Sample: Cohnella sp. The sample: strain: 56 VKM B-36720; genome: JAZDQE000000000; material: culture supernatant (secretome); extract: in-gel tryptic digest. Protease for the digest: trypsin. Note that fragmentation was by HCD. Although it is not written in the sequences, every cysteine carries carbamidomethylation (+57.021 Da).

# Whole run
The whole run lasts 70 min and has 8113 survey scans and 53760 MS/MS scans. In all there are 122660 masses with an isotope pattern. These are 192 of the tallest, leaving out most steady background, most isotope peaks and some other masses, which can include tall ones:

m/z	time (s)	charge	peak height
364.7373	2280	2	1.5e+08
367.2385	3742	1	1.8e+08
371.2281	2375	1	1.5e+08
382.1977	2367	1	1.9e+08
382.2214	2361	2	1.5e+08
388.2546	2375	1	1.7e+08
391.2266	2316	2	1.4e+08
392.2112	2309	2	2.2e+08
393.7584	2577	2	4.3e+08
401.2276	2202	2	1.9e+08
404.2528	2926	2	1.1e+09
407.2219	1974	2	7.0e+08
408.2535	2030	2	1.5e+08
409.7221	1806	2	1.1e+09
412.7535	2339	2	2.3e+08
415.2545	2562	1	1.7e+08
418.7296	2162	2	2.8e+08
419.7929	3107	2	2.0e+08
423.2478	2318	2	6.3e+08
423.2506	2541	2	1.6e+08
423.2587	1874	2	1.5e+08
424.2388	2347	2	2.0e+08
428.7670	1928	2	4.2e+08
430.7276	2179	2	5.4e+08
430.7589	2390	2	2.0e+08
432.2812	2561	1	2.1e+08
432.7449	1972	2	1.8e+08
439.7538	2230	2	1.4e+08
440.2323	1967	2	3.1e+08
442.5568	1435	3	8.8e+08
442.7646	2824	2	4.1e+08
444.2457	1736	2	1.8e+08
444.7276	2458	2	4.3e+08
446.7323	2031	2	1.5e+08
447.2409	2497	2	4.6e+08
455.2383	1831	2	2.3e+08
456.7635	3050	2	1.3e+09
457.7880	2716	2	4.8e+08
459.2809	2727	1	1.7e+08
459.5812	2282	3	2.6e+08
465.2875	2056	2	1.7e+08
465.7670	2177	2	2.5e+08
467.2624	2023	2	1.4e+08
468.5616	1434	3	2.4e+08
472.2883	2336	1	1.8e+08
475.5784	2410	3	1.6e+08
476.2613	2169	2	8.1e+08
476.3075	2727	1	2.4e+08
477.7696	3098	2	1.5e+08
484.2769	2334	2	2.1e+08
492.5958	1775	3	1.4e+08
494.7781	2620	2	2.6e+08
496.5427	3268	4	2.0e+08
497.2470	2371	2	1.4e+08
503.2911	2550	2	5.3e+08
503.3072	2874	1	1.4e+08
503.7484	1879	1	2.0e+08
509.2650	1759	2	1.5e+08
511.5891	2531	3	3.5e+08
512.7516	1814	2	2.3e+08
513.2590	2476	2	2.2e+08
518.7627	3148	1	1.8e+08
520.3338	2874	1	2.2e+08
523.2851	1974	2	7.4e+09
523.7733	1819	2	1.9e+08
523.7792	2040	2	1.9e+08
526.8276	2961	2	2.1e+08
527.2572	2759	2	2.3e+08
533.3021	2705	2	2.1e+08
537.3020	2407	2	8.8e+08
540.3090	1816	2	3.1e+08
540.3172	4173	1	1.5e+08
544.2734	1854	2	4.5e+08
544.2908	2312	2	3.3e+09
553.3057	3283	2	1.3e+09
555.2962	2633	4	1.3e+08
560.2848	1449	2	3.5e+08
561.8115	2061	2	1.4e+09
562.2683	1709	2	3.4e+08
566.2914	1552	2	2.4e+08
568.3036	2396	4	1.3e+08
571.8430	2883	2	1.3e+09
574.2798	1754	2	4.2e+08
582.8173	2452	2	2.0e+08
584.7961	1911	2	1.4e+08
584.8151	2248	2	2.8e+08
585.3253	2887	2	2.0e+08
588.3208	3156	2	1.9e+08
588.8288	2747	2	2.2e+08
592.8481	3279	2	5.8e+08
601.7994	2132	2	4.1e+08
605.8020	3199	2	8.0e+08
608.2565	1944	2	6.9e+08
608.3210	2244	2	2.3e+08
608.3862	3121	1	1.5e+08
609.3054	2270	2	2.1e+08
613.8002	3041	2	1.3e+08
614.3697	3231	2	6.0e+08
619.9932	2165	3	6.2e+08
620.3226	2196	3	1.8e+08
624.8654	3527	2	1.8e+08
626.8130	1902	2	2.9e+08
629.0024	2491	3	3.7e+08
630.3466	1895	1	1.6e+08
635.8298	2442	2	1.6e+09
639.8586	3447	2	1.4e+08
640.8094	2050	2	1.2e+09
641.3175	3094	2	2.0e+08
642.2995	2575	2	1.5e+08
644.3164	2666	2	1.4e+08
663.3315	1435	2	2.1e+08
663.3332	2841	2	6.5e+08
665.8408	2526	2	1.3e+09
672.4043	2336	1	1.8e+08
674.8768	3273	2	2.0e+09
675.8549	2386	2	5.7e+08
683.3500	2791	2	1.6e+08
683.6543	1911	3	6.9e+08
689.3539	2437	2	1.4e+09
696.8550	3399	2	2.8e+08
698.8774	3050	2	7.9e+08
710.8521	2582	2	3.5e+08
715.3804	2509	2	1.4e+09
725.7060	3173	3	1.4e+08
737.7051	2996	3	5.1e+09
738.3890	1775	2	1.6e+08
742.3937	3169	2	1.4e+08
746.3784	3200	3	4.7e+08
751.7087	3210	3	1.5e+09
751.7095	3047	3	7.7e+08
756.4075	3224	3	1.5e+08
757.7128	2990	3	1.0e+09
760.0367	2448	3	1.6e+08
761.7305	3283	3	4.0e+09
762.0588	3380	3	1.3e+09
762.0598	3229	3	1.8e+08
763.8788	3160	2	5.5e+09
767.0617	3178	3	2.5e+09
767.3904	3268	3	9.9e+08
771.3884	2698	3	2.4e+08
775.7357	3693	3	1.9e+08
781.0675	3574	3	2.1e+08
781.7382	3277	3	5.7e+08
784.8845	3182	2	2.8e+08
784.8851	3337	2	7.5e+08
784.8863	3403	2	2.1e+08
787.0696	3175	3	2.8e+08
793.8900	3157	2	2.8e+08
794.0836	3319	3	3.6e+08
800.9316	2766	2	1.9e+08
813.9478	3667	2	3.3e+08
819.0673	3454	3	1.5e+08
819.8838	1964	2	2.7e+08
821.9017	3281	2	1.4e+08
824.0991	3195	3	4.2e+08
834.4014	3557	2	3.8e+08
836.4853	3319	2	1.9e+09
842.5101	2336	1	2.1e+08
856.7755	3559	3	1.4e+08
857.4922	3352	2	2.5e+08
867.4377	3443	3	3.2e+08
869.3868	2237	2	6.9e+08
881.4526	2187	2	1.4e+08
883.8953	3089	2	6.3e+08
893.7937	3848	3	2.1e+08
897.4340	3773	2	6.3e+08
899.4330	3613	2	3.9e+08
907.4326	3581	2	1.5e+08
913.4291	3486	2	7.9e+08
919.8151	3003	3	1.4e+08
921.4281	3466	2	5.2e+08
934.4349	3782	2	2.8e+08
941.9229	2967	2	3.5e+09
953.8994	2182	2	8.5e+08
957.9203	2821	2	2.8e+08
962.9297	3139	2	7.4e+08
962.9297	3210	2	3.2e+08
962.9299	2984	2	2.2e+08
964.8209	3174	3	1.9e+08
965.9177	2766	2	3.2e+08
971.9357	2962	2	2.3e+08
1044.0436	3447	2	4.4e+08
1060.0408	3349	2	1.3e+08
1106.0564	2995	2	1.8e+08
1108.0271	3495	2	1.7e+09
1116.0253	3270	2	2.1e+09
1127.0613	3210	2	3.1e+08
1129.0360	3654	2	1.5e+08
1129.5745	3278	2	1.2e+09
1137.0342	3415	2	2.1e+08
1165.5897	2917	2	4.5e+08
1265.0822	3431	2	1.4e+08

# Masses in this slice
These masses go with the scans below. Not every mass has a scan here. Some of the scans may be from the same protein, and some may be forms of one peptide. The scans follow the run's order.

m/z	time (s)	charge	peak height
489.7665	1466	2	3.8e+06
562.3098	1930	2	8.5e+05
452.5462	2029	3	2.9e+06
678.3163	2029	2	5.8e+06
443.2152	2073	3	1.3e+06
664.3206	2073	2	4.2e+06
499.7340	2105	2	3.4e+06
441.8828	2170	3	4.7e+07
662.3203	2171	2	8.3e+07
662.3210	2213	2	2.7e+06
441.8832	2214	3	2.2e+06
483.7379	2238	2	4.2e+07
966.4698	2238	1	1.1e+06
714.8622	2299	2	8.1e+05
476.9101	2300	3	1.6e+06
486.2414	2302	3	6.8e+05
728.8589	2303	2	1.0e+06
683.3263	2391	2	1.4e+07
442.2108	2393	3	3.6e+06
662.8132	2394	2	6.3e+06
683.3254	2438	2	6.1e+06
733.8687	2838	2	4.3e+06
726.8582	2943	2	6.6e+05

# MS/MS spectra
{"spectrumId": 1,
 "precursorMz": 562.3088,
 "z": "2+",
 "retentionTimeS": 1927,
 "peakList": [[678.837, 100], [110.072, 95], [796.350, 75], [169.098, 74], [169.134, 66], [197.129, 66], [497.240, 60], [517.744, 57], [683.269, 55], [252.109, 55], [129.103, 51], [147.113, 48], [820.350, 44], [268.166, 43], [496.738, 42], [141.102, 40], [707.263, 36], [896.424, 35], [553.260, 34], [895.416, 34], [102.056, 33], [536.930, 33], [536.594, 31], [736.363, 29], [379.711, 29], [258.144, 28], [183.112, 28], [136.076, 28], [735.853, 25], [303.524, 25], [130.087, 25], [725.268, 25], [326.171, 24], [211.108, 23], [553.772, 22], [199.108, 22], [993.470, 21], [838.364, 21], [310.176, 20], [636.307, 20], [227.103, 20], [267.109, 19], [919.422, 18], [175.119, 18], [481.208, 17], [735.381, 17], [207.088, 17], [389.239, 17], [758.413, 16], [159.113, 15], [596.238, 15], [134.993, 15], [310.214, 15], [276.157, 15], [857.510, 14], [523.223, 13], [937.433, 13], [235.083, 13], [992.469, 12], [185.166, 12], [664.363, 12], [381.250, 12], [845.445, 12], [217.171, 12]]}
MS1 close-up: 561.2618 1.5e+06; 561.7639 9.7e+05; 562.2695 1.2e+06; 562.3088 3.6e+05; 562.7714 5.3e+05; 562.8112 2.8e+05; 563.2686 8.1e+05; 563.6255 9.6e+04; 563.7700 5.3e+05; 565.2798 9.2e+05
Explained peaks: 147.113 [y1], 276.157 [y2], 389.239 [y3], 857.510 [y7], 267.109 [b2], 523.223 [b4], 636.307 [b5], 735.381 [b6], 129.103 [y1-H2O], 130.087 [y1-NH3], 258.144 [y2-H2O], 102.056 [immonium E], 110.072 [immonium H]
Peptide call: HEQQLVLEK (0.90)
Source protein: Peptide ABC transporter substrate-binding protein (KB449_21935, A0ABT6TL90, Cohnella hashimotonis)

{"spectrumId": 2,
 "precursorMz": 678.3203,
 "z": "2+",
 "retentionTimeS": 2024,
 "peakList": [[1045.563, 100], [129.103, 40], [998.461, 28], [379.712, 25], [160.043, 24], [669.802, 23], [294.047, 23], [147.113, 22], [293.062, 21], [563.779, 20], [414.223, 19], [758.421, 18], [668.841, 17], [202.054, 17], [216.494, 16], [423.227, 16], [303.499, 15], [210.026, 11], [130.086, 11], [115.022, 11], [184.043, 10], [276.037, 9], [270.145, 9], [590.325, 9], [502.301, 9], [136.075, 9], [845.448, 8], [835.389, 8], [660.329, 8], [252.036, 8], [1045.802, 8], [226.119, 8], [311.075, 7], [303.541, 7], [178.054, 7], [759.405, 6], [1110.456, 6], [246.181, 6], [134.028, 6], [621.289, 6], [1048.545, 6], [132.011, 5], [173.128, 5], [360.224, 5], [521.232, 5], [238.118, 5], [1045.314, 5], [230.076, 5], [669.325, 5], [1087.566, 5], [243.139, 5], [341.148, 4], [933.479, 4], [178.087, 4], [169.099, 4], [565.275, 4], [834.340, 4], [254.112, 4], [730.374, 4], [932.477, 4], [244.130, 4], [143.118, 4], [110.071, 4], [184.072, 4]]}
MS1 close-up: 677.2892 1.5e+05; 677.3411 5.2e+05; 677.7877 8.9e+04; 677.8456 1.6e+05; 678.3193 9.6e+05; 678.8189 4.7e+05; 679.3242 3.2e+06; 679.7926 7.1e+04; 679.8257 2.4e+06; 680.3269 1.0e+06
Explained peaks: 147.113 [y1], 246.181 [y2], 360.224 [y3], 502.301 [y5], 835.389 [y7], 998.461 [y8], 563.779 [y9²⁺], 621.289 [y10²⁺], 230.076 [b2], 521.232 [b4], 1110.456 [b9], 129.103 [y1-H2O], 130.086 [y1-NH3], 243.139 [y5-NH3²⁺], 341.148 [b3-NH3], 669.802 [precursor-NH3²⁺], 136.075 [immonium Y]
Peptide call: NDKYW(diox)DAANVK (0.90)
Source protein: Peptide ABC transporter substrate-binding protein (KB449_21935, A0ABT6TL90, Cohnella hashimotonis)

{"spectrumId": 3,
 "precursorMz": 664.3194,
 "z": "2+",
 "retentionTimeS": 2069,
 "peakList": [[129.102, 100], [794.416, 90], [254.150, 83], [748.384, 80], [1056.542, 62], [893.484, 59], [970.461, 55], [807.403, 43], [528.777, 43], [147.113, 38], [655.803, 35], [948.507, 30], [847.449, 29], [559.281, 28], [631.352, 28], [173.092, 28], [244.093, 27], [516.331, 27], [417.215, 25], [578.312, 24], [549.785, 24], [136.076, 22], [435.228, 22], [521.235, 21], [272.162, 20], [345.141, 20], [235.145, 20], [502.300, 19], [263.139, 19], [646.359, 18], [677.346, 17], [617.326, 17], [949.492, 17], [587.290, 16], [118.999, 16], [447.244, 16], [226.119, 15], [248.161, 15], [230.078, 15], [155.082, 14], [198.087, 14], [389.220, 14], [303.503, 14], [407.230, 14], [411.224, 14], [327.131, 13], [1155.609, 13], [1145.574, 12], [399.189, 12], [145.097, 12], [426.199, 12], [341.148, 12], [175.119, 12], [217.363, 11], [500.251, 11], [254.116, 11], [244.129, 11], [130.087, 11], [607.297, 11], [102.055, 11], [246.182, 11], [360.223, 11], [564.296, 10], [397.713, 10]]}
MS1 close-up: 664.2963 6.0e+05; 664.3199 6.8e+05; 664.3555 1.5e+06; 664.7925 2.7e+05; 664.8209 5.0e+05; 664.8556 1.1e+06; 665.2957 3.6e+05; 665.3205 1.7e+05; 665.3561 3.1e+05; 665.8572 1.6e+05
Relative to scan 2, the neutral mass is about 28.00 Da lighter. Recurring here: scan 2's b2, b4, y1, y2, y3 and y5. Shifted by that mass, divided by the ion's charge: that scan's y7 to 807.403, y8 to 970.461, y9²⁺ to 549.785, y10²⁺ to 607.297.
Explained peaks: 147.113 [y1], 246.182 [y2], 360.223 [y3], 502.300 [y5], 617.326 [y6], 807.403 [y7], 970.461 [y8], 549.785 [y9²⁺], 607.297 [y10²⁺], 230.078 [b2], 521.235 [b4], 129.102 [y1-H2O], 130.087 [y1-NH3], 341.148 [b3-NH3], 655.803 [precursor-NH3²⁺], 136.076 [immonium Y]
Peptide call: NDKYW(kyn)DAANVK (0.90)
Source protein: Peptide ABC transporter substrate-binding protein (KB449_21935, A0ABT6TL90, Cohnella hashimotonis)

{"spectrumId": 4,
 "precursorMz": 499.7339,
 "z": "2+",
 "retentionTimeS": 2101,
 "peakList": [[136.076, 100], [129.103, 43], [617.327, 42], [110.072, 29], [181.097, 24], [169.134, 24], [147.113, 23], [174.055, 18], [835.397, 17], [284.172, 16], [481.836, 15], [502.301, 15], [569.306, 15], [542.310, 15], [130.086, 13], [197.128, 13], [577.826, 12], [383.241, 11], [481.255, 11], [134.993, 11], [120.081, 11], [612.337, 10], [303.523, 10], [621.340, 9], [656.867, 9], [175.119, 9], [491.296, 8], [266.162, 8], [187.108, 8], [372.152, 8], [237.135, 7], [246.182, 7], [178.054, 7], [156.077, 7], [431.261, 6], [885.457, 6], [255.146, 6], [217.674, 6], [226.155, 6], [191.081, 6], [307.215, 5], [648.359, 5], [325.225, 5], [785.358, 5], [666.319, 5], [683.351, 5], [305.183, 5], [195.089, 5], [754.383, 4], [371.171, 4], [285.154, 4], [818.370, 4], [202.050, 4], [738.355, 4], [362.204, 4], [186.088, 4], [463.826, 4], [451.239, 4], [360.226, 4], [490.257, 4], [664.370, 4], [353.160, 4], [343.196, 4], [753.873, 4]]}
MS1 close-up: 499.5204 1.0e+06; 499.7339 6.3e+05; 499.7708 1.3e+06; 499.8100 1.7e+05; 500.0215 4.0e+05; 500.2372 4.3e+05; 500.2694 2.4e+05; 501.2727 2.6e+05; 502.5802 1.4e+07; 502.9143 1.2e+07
Compared with scan 2, this peptide measures about 357.17 Da lighter. Recurring here: that scan's y1, y2, y3, y5 and y7.
Explained peaks: 147.113 [y1], 246.182 [y2], 360.226 [y3], 431.261 [y4], 502.301 [y5], 617.327 [y6], 835.397 [y7], 129.103 [y1-H2O], 130.086 [y1-NH3], 343.196 [y3-NH3], 818.370 [y7-NH3], 372.152 [internal DAAN], 136.076 [immonium Y]
Peptide call: YW(diox)DAANVK (0.90)
Source protein: Peptide ABC transporter substrate-binding protein (KB449_21935, A0ABT6TL90, Cohnella hashimotonis)

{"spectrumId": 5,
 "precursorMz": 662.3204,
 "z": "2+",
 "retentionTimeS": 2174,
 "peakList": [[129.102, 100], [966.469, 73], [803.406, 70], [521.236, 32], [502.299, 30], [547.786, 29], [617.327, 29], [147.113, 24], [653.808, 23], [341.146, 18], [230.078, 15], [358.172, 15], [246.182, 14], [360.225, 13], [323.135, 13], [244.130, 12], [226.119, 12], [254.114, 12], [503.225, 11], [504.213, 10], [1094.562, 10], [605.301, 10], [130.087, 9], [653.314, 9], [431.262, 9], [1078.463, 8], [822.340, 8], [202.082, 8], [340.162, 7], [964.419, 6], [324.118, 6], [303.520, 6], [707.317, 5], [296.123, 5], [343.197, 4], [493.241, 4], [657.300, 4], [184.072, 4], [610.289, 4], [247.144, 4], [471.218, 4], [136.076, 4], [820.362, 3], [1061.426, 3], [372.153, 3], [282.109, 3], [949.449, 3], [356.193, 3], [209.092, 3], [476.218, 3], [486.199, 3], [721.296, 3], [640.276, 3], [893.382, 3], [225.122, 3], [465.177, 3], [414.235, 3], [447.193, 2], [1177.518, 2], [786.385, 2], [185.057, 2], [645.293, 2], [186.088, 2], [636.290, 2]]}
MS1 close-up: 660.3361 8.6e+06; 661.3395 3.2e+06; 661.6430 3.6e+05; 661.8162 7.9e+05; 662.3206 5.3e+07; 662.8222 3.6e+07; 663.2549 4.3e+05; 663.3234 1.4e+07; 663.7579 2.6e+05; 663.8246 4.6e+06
Compared with scan 3, the neutral mass is about 4.00 Da lighter. Shared peaks include scan 3's b2, b4, y1, y2, y3, y5 and y6. Moved by the same mass, divided by the ion's charge: scan 3's y7 to 803.406, y8 to 966.469, y9²⁺ to 547.786, y10²⁺ to 605.301.
Explained peaks: 147.113 [y1], 246.182 [y2], 360.225 [y3], 431.262 [y4], 502.299 [y5], 617.327 [y6], 803.406 [y7], 966.469 [y8], 1094.562 [y9], 547.786 [y9²⁺], 605.301 [y10²⁺], 230.078 [b2], 358.172 [b3], 521.236 [b4], 707.317 [b5], 822.340 [b6], 893.382 [b7], 447.193 [b7²⁺], 964.419 [b8], 1078.463 [b9], 129.102 [y1-H2O], 130.087 [y1-NH3], 343.197 [y3-NH3], 414.235 [y4-NH3], 786.385 [y7-NH3], 949.449 [y8-NH3], 340.162 [b3-H2O], 341.146 [b3-NH3], 503.225 [b4-H2O], 504.213 [b4-NH3], 1061.426 [b9-NH3], 202.082 [a2], 493.241 [a4], 653.314 [precursor-H2O²⁺], 653.808 [precursor-NH3²⁺], 186.088 [internal AN], 244.130 [internal DK], 356.193 [internal AANV], 372.153 [internal DAAN], 465.177 [internal YWD], 136.076 [immonium Y]
Peptide call: NDKYWDAANVK (0.99)
Source protein: Peptide ABC transporter substrate-binding protein (KB449_21935, A0ABT6TL90, Cohnella hashimotonis)

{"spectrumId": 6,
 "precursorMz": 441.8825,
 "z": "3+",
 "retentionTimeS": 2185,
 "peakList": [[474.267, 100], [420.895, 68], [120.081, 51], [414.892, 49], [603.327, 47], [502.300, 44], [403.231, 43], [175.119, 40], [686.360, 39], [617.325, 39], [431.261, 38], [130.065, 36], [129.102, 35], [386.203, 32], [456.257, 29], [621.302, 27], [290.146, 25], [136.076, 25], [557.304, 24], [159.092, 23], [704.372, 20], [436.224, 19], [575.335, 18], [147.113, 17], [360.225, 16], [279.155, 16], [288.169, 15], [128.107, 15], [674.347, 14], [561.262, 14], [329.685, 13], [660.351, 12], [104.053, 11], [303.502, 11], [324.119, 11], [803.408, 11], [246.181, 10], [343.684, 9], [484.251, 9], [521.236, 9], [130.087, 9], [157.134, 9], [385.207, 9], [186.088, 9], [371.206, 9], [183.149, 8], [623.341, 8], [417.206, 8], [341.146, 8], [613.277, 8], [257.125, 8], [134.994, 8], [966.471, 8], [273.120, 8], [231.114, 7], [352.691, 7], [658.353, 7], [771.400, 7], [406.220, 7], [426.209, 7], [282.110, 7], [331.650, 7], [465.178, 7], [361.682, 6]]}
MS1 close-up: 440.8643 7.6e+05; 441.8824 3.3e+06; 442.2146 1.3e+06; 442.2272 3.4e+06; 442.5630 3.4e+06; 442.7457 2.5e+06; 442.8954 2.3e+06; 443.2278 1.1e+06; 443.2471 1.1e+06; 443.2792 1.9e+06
Same neutral mass as scan 5, at another charge and at about the same time. Shared peaks include that scan's y1, y2, y3, y4, y5, y6, y7 and y8.
Explained peaks: 147.113 [y1], 246.181 [y2], 360.225 [y3], 431.261 [y4], 502.300 [y5], 617.325 [y6], 803.408 [y7], 966.471 [y8], 521.236 [b4], 129.102 [y1-H2O], 130.087 [y1-NH3], 341.146 [b3-NH3], 257.125 [internal AAN], 465.178 [internal YWD], 136.076 [immonium Y], 159.092 [immonium W]
Peptide call: NDKYWDAANVK (0.99)
Source protein: Peptide ABC transporter substrate-binding protein (KB449_21935, A0ABT6TL90, Cohnella hashimotonis)

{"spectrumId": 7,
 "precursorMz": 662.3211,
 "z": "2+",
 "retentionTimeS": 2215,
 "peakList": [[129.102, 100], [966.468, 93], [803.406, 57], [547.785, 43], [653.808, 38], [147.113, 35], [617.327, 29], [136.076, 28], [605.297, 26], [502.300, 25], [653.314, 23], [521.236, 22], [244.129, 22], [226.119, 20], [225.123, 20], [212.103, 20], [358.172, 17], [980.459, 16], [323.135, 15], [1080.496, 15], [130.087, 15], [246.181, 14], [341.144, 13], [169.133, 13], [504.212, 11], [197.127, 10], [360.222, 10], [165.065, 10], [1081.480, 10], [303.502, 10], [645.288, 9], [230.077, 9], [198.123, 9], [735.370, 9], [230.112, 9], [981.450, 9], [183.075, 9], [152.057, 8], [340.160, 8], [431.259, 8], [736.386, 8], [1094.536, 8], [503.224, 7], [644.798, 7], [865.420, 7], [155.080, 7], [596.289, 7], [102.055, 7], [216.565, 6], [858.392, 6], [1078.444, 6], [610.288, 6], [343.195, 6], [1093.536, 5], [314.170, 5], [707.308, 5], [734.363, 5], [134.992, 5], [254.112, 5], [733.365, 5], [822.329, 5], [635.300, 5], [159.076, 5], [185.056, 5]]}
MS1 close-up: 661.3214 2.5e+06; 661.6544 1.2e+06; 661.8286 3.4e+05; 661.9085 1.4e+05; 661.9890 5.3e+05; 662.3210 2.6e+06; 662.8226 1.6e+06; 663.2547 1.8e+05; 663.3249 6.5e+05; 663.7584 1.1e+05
Same precursor as scan 5. Recurring here: that scan's y3, y4, y5, y6, y7, y8, y9²⁺ and y10²⁺.
Explained peaks: 147.113 [y1], 246.181 [y2], 360.222 [y3], 431.259 [y4], 502.300 [y5], 617.327 [y6], 803.406 [y7], 966.468 [y8], 547.785 [y9²⁺], 605.297 [y10²⁺], 230.077 [b2], 358.172 [b3], 521.236 [b4], 707.308 [b5], 822.329 [b6], 1078.444 [b9], 129.102 [y1-H2O], 130.087 [y1-NH3], 343.195 [y3-NH3], 596.289 [y10-H2O²⁺], 340.160 [b3-H2O], 341.144 [b3-NH3], 503.224 [b4-H2O], 504.212 [b4-NH3], 653.314 [precursor-H2O²⁺], 653.808 [precursor-NH3²⁺], 244.129 [internal DK], 136.076 [immonium Y]
Peptide call: NDKYWDAANVK (0.99)
Source protein: Peptide ABC transporter substrate-binding protein (KB449_21935, A0ABT6TL90, Cohnella hashimotonis)

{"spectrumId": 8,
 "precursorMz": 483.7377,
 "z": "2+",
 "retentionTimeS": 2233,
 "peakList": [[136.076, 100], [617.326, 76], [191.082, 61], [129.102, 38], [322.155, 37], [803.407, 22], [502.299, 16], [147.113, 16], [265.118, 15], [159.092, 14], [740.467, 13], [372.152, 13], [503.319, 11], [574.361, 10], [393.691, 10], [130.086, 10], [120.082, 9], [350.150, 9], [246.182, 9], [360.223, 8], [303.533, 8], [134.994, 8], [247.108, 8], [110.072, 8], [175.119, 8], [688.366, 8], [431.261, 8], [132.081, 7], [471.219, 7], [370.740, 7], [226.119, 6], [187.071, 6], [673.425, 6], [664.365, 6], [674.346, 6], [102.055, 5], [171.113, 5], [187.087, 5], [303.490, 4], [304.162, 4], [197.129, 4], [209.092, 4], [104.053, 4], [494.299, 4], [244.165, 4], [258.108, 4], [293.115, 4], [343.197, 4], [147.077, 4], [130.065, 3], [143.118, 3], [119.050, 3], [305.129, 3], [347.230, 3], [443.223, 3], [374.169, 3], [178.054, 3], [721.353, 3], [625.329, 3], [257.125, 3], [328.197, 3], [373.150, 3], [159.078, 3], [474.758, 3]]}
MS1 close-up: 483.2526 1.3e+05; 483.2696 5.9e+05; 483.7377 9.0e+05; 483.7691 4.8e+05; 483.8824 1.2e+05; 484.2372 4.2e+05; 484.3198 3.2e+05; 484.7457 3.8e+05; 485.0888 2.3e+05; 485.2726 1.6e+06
Relative to scan 4, this peptide measures about 31.99 Da lighter. The peaks in common include scan 4's y1, y2, y3, y4, y5 and y6. Moved by the same mass: scan 4's y7 to 803.407.
Explained peaks: 147.113 [y1], 246.182 [y2], 360.223 [y3], 431.261 [y4], 502.299 [y5], 617.326 [y6], 803.407 [y7], 350.150 [b2], 129.102 [y1-H2O], 130.086 [y1-NH3], 343.197 [y3-NH3], 393.691 [y7-NH3²⁺], 322.155 [a2], 159.078 [internal DA-CO], 187.071 [internal DA], 257.125 [internal AAN], 258.108 [internal DAA], 372.152 [internal DAAN], 373.150 [internal WDA], 136.076 [immonium Y], 159.092 [immonium W]
Peptide call: YWDAANVK (0.99)
Source protein: Peptide ABC transporter substrate-binding protein (KB449_21935, A0ABT6TL90, Cohnella hashimotonis)

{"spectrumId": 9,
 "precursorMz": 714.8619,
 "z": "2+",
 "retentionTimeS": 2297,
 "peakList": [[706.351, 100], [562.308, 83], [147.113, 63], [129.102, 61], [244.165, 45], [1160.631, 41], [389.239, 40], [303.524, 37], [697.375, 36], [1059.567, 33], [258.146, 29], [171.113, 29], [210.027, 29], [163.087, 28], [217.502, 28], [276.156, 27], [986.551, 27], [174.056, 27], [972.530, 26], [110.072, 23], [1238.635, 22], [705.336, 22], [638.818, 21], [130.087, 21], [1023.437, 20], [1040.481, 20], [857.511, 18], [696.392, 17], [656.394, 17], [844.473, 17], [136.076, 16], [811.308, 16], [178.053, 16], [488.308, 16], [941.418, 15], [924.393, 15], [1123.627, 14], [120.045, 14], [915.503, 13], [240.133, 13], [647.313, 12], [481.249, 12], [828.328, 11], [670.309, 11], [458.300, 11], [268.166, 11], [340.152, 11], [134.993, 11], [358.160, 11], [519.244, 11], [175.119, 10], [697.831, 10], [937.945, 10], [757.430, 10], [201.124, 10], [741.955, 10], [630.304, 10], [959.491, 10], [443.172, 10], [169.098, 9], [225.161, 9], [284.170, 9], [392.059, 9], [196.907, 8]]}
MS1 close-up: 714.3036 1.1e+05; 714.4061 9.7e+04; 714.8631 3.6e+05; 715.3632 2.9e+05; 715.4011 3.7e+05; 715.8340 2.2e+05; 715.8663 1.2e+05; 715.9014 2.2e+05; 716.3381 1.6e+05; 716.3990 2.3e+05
Relative to scan 1, this peptide measures about 305.11 Da heavier. Shared peaks include that scan's y1, y2, y3 and y7. Shifted by that mass: scan 1's b4 to 828.328 (b6 here), b5 to 941.418 (b7 here), b6 to 1040.481 (b8 here).
Explained peaks: 147.113 [y1], 276.156 [y2], 389.239 [y3], 488.308 [y4], 857.511 [y7], 986.551 [y8], 562.308 [y9²⁺], 1238.635 [y10], 443.172 [b3], 828.328 [b6], 941.418 [b7], 1040.481 [b8], 129.102 [y1-H2O], 130.087 [y1-NH3], 258.146 [y2-H2O], 811.308 [b6-NH3], 924.393 [b7-NH3], 163.087 [a1], 706.351 [precursor-NH3²⁺], 110.072 [immonium H]
Peptide call: W(kyn)DHEQQLVLEK (0.90)
Source protein: Peptide ABC transporter substrate-binding protein (KB449_21935, A0ABT6TL90, Cohnella hashimotonis)

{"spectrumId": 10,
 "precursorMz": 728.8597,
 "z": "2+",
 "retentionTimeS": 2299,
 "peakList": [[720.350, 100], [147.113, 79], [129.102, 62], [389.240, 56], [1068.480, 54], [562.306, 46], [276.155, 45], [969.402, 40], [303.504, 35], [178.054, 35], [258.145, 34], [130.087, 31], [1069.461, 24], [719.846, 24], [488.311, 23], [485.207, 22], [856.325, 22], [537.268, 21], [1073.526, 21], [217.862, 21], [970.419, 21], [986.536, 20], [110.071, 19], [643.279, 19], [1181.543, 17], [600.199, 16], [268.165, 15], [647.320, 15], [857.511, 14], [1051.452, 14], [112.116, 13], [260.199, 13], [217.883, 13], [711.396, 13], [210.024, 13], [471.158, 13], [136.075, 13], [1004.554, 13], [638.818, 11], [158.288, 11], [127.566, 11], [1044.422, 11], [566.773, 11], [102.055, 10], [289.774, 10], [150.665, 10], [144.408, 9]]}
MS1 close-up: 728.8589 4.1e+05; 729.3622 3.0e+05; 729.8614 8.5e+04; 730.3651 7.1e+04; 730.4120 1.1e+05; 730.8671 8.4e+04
Relative to scan 9, the neutral mass is about 28.00 Da heavier. Shared peaks include that scan's y1, y2, y3, y4, y7, y8 and y9²⁺. Moved by the same mass: scan 9's b3 to 471.158, b6 to 856.325, b7 to 969.402, b8 to 1068.480.
Explained peaks: 147.113 [y1], 276.155 [y2], 389.240 [y3], 488.311 [y4], 857.511 [y7], 986.536 [y8], 562.306 [y9²⁺], 471.158 [b3], 600.199 [b4], 856.325 [b6], 969.402 [b7], 485.207 [b7²⁺], 1068.480 [b8], 1181.543 [b9], 129.102 [y1-H2O], 130.087 [y1-NH3], 258.145 [y2-H2O], 1051.452 [b8-NH3], 719.846 [precursor-H2O²⁺], 720.350 [precursor-NH3²⁺], 102.055 [immonium E], 110.071 [immonium H]
Peptide call: W(diox)DHEQQLVLEK (0.90)
Source protein: Peptide ABC transporter substrate-binding protein (KB449_21935, A0ABT6TL90, Cohnella hashimotonis)

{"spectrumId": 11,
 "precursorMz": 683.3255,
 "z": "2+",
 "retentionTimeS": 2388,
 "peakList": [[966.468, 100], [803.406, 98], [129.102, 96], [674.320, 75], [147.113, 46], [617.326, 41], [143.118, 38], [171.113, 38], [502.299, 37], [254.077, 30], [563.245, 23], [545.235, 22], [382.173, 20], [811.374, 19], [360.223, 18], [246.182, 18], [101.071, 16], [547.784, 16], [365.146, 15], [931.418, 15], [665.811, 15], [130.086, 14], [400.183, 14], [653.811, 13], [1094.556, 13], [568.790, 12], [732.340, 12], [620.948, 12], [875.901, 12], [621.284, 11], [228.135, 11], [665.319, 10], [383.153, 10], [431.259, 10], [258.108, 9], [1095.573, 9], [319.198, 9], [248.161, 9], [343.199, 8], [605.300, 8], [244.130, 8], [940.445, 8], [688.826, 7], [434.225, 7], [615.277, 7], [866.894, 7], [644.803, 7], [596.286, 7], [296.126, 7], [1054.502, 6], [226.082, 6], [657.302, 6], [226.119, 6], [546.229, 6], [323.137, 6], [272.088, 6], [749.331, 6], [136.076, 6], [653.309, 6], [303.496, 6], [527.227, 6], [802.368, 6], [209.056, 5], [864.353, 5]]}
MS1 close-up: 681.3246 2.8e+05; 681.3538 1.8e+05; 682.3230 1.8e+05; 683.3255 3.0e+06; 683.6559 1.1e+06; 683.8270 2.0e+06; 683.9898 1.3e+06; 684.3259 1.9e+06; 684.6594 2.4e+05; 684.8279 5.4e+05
Compared with scan 7, the neutral mass is about 42.01 Da heavier. The peaks in common include scan 7's y3, y4, y5, y6, y7, y8, y9²⁺ and y10²⁺. Moved by the same mass: scan 7's b2 to 272.088, b3 to 400.183, b4 to 563.245, b5 to 749.331, b6 to 864.353.
Explained peaks: 147.113 [y1], 246.182 [y2], 360.223 [y3], 431.259 [y4], 502.299 [y5], 617.326 [y6], 803.406 [y7], 966.468 [y8], 1094.556 [y9], 547.784 [y9²⁺], 605.300 [y10²⁺], 272.088 [b2], 400.183 [b3], 563.245 [b4], 749.331 [b5], 864.353 [b6], 129.102 [y1-H2O], 130.086 [y1-NH3], 343.199 [y3-NH3], 254.077 [b2-H2O], 382.173 [b3-H2O], 383.153 [b3-NH3], 545.235 [b4-H2O], 674.320 [precursor-H2O²⁺], 244.130 [internal DK], 258.108 [internal DAA], 136.076 [immonium Y]
Peptide call: (ac)-NDKYWDAANVK (0.90)
Source protein: Peptide ABC transporter substrate-binding protein (KB449_21935, A0ABT6TL90, Cohnella hashimotonis)

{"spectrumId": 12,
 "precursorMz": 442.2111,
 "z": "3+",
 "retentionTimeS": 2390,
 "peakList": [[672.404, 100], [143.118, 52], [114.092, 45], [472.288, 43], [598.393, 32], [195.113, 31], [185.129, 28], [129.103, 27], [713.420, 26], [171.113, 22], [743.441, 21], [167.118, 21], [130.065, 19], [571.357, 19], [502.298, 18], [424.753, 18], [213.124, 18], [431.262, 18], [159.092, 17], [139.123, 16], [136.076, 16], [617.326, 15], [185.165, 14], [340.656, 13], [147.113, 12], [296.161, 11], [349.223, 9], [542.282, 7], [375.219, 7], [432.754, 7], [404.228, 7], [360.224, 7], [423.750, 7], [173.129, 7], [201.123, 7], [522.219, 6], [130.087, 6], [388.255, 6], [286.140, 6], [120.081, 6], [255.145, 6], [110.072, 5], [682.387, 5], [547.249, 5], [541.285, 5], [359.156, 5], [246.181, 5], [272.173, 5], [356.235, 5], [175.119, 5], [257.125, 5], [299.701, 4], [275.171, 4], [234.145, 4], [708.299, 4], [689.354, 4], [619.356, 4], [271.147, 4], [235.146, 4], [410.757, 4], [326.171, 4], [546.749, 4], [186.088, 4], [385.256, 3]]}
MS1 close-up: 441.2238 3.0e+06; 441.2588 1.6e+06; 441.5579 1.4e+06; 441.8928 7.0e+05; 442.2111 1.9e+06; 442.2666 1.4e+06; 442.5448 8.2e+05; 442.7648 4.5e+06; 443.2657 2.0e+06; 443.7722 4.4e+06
Relative to scan 7, the neutral mass is about 0.98 Da heavier. Recurring here: that scan's y1, y2, y3, y4, y5 and y6. Moved by the same mass: that scan's b3 to 359.156, b4 to 522.219, b5 to 708.299.
Explained peaks: 147.113 [y1], 246.181 [y2], 360.224 [y3], 431.262 [y4], 502.298 [y5], 617.326 [y6], 359.156 [b3], 522.219 [b4], 708.299 [b5], 129.103 [y1-H2O], 130.087 [y1-NH3], 136.076 [immonium Y], 159.092 [immonium W]
Peptide call: N(deam)DKYWDAANVK (0.90)
Source protein: Peptide ABC transporter substrate-binding protein (KB449_21935, A0ABT6TL90, Cohnella hashimotonis)

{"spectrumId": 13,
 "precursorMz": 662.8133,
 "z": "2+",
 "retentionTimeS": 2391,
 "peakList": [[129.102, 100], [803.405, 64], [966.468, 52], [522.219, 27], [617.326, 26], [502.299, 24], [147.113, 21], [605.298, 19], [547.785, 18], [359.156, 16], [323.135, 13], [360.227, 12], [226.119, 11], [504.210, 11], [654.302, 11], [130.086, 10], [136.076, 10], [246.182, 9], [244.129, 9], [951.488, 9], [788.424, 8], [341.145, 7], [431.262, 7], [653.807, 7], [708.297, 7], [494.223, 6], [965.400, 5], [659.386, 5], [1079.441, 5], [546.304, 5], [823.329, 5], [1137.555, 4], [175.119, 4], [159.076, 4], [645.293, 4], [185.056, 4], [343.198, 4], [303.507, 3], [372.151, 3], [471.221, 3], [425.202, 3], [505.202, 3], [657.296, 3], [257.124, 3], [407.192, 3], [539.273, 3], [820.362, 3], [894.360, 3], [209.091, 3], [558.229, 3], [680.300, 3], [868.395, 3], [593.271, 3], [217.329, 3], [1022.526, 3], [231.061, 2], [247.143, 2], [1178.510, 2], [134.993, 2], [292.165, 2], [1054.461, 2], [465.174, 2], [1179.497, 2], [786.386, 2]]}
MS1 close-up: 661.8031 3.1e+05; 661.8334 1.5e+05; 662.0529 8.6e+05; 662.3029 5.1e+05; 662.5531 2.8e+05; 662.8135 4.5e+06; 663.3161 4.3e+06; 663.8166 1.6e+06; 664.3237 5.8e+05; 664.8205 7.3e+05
Same neutral mass as scan 12, in a different charge state and at about the same time. Recurring here: scan 12's b4, b5, y1, y2, y3, y4, y5 and y6.
Explained peaks: 147.113 [y1], 246.182 [y2], 360.227 [y3], 431.262 [y4], 502.299 [y5], 617.326 [y6], 803.405 [y7], 966.468 [y8], 547.785 [y9²⁺], 605.298 [y10²⁺], 231.061 [b2], 359.156 [b3], 522.219 [b4], 708.297 [b5], 823.329 [b6], 894.360 [b7], 965.400 [b8], 1079.441 [b9], 1178.510 [b10], 129.102 [y1-H2O], 130.086 [y1-NH3], 343.198 [y3-NH3], 786.386 [y7-NH3], 539.273 [y9-NH3²⁺], 341.145 [b3-H2O], 504.210 [b4-H2O], 494.223 [a4], 680.300 [a5], 653.807 [precursor-H2O²⁺], 654.302 [precursor-NH3²⁺], 244.129 [internal DK], 257.124 [internal AAN], 292.165 [internal KY], 372.151 [internal DAAN], 407.192 [internal DKY], 465.174 [internal YWD], 593.271 [internal DKYW], 136.076 [immonium Y]
Peptide call: N(deam)DKYWDAANVK (0.99)
Source protein: Peptide ABC transporter substrate-binding protein (KB449_21935, A0ABT6TL90, Cohnella hashimotonis)

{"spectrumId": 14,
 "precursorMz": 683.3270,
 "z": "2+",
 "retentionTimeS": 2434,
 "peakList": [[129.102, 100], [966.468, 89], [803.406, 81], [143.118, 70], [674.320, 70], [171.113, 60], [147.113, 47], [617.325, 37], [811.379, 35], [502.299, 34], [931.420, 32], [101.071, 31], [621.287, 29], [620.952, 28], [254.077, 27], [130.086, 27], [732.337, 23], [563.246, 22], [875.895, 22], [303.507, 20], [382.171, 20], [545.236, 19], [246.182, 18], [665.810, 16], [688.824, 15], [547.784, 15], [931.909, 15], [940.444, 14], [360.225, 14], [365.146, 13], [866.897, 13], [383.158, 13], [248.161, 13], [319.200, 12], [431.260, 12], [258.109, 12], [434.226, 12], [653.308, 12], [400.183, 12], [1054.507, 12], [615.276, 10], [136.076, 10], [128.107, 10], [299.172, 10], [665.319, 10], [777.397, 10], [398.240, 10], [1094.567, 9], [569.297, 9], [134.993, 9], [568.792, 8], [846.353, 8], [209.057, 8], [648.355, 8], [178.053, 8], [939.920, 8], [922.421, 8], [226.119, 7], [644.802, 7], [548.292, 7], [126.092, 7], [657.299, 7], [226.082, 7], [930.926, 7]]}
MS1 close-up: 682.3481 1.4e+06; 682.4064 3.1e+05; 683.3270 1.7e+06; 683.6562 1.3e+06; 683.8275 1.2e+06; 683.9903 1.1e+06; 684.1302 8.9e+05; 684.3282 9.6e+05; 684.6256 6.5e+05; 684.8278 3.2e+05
The same precursor as scan 11. Recurring here: scan 11's y3, y4, y5, y6, y7, y8, y9 and y9²⁺.
Explained peaks: 147.113 [y1], 246.182 [y2], 360.225 [y3], 431.260 [y4], 502.299 [y5], 617.325 [y6], 803.406 [y7], 966.468 [y8], 1094.567 [y9], 547.784 [y9²⁺], 400.183 [b3], 563.246 [b4], 129.102 [y1-H2O], 130.086 [y1-NH3], 254.077 [b2-H2O], 382.171 [b3-H2O], 383.158 [b3-NH3], 545.236 [b4-H2O], 674.320 [precursor-H2O²⁺], 258.109 [internal DAA], 136.076 [immonium Y]
Peptide call: (ac)-NDKYWDAANVK (0.90)
Source protein: Peptide ABC transporter substrate-binding protein (KB449_21935, A0ABT6TL90, Cohnella hashimotonis)

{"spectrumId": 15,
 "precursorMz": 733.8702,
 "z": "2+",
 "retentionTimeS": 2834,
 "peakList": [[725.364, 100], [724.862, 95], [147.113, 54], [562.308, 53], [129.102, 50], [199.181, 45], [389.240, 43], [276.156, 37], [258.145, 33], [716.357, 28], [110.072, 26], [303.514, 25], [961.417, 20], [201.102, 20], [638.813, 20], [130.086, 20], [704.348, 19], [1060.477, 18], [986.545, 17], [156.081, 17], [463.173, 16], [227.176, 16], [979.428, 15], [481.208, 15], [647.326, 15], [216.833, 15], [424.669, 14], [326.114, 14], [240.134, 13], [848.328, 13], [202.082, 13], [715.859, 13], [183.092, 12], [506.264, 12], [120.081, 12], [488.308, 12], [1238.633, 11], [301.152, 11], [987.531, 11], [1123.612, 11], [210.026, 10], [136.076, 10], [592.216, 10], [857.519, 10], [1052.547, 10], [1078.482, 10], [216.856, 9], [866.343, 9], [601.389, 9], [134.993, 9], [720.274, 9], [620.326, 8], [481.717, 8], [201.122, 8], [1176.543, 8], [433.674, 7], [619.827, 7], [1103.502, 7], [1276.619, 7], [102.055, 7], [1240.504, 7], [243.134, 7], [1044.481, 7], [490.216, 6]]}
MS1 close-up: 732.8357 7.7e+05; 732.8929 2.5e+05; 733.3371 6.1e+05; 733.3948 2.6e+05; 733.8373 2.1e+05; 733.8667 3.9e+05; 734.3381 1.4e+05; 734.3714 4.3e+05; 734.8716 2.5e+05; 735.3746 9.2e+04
Relative to scan 10, the neutral mass is about 10.02 Da heavier. Recurring here: that scan's y1, y2, y3, y4, y7, y8 and y9²⁺. Shifted by that mass, divided by the ion's charge: scan 10's b6 to 866.343, b7 to 979.428, b7²⁺ to 490.216, b8 to 1078.482.
Explained peaks: 147.113 [y1], 276.156 [y2], 389.240 [y3], 488.308 [y4], 601.389 [y5], 857.519 [y7], 986.545 [y8], 1123.612 [y9], 562.308 [y9²⁺], 1238.633 [y10], 619.827 [y10²⁺], 866.343 [b6], 433.674 [b6²⁺], 979.428 [b7], 490.216 [b7²⁺], 1078.482 [b8], 129.102 [y1-H2O], 130.086 [y1-NH3], 258.145 [y2-H2O], 326.114 [b2-H2O], 463.173 [b3-H2O], 592.216 [b4-H2O], 720.274 [b5-H2O], 848.328 [b6-H2O], 424.669 [b6-H2O²⁺], 961.417 [b7-H2O], 481.208 [b7-H2O²⁺], 1060.477 [b8-H2O], 201.102 [a1], 724.862 [precursor-H2O²⁺], 243.134 [internal LE], 102.055 [immonium E], 110.072 [immonium H], 620.326 [y10²⁺+i], 725.364 [precursor-H2O²⁺+i]
Peptide call: (ac)-WDHEQQLVLEK (0.75); alternatively something unlisted (0.25)
Source protein: Peptide ABC transporter substrate-binding protein (KB449_21935, A0ABT6TL90, Cohnella hashimotonis), if the peptide is right

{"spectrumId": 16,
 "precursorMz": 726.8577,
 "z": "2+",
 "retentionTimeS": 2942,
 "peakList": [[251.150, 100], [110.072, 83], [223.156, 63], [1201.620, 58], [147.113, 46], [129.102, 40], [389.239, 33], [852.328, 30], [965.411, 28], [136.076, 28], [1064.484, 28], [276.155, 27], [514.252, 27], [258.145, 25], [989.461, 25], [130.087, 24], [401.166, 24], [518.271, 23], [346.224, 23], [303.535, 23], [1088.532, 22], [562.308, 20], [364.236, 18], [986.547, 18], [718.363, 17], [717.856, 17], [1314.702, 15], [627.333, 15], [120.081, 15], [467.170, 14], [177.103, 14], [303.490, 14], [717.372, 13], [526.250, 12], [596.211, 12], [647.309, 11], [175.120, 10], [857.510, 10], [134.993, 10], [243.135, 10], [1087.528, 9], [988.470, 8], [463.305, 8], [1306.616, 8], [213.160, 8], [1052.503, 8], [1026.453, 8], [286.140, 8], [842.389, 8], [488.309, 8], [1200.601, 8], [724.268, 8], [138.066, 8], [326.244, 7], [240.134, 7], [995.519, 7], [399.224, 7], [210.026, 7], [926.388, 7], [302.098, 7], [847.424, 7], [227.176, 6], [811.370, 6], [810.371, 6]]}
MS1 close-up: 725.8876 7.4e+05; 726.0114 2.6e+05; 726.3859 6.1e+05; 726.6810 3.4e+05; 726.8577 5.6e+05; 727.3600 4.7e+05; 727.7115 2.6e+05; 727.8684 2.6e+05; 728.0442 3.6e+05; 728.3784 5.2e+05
Relative to scan 10, this peptide measures about 4.00 Da lighter. The peaks in common include scan 10's y1, y2, y3, y4, y7, y8 and y9²⁺. Shifted by that mass: scan 10's b6 to 852.328, b7 to 965.411, b8 to 1064.484.
Explained peaks: 147.113 [y1], 276.155 [y2], 389.239 [y3], 488.309 [y4], 857.510 [y7], 986.547 [y8], 562.308 [y9²⁺], 467.170 [b3], 596.211 [b4], 724.268 [b5], 852.328 [b6], 965.411 [b7], 1064.484 [b8], 1306.616 [b10], 129.102 [y1-H2O], 130.087 [y1-NH3], 258.145 [y2-H2O], 717.856 [precursor-H2O²⁺], 326.244 [internal LVL], 110.072 [immonium H], 718.363 [precursor-H2O²⁺+i]
Peptide call: (fo)-WDHEQQLVLEK (0.85); alternatively something unlisted (0.15)
Source protein: Peptide ABC transporter substrate-binding protein (KB449_21935, A0ABT6TL90, Cohnella hashimotonis)

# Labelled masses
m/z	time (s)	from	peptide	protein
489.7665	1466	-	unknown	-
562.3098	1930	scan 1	HEQQLVLEK	Peptide ABC transporter substrate-binding protein (A0ABT6TL90)
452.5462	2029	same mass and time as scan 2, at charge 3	NDKYW(diox)DAANVK	Peptide ABC transporter substrate-binding protein (A0ABT6TL90)
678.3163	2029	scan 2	NDKYW(diox)DAANVK	Peptide ABC transporter substrate-binding protein (A0ABT6TL90)
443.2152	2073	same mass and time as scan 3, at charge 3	NDKYW(kyn)DAANVK	Peptide ABC transporter substrate-binding protein (A0ABT6TL90)
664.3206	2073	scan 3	NDKYW(kyn)DAANVK	Peptide ABC transporter substrate-binding protein (A0ABT6TL90)
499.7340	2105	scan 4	YW(diox)DAANVK	Peptide ABC transporter substrate-binding protein (A0ABT6TL90)
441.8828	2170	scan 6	NDKYWDAANVK	Peptide ABC transporter substrate-binding protein (A0ABT6TL90)
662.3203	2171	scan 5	NDKYWDAANVK	Peptide ABC transporter substrate-binding protein (A0ABT6TL90)
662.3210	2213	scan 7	NDKYWDAANVK	Peptide ABC transporter substrate-binding protein (A0ABT6TL90)
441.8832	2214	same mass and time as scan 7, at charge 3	NDKYWDAANVK	Peptide ABC transporter substrate-binding protein (A0ABT6TL90)
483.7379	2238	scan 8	YWDAANVK	Peptide ABC transporter substrate-binding protein (A0ABT6TL90)
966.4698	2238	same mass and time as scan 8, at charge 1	YWDAANVK	Peptide ABC transporter substrate-binding protein (A0ABT6TL90)
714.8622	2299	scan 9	W(kyn)DHEQQLVLEK	Peptide ABC transporter substrate-binding protein (A0ABT6TL90)
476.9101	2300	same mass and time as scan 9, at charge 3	W(kyn)DHEQQLVLEK	Peptide ABC transporter substrate-binding protein (A0ABT6TL90)
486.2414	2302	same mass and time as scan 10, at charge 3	W(diox)DHEQQLVLEK	Peptide ABC transporter substrate-binding protein (A0ABT6TL90)
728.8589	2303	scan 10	W(diox)DHEQQLVLEK	Peptide ABC transporter substrate-binding protein (A0ABT6TL90)
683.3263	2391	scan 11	(ac)-NDKYWDAANVK	Peptide ABC transporter substrate-binding protein (A0ABT6TL90)
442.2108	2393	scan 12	N(deam)DKYWDAANVK	Peptide ABC transporter substrate-binding protein (A0ABT6TL90)
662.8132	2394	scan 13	N(deam)DKYWDAANVK	Peptide ABC transporter substrate-binding protein (A0ABT6TL90)
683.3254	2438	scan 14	(ac)-NDKYWDAANVK	Peptide ABC transporter substrate-binding protein (A0ABT6TL90)
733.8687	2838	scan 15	(ac)-WDHEQQLVLEK (uncertain)	Peptide ABC transporter substrate-binding protein (A0ABT6TL90), if the peptide is right
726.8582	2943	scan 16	(fo)-WDHEQQLVLEK	Peptide ABC transporter substrate-binding protein (A0ABT6TL90)

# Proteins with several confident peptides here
- Scans 1, 2, 3, 4, 5, 6, 7, 8, 9, 10, 11, 12, 13, 14 and 16: 4 peptides of Peptide ABC transporter substrate-binding protein (KB449_21935, A0ABT6TL90, Cohnella hashimotonis). These scans cover residues 245-266 of its 565 residues. Scan 15 may belong here too.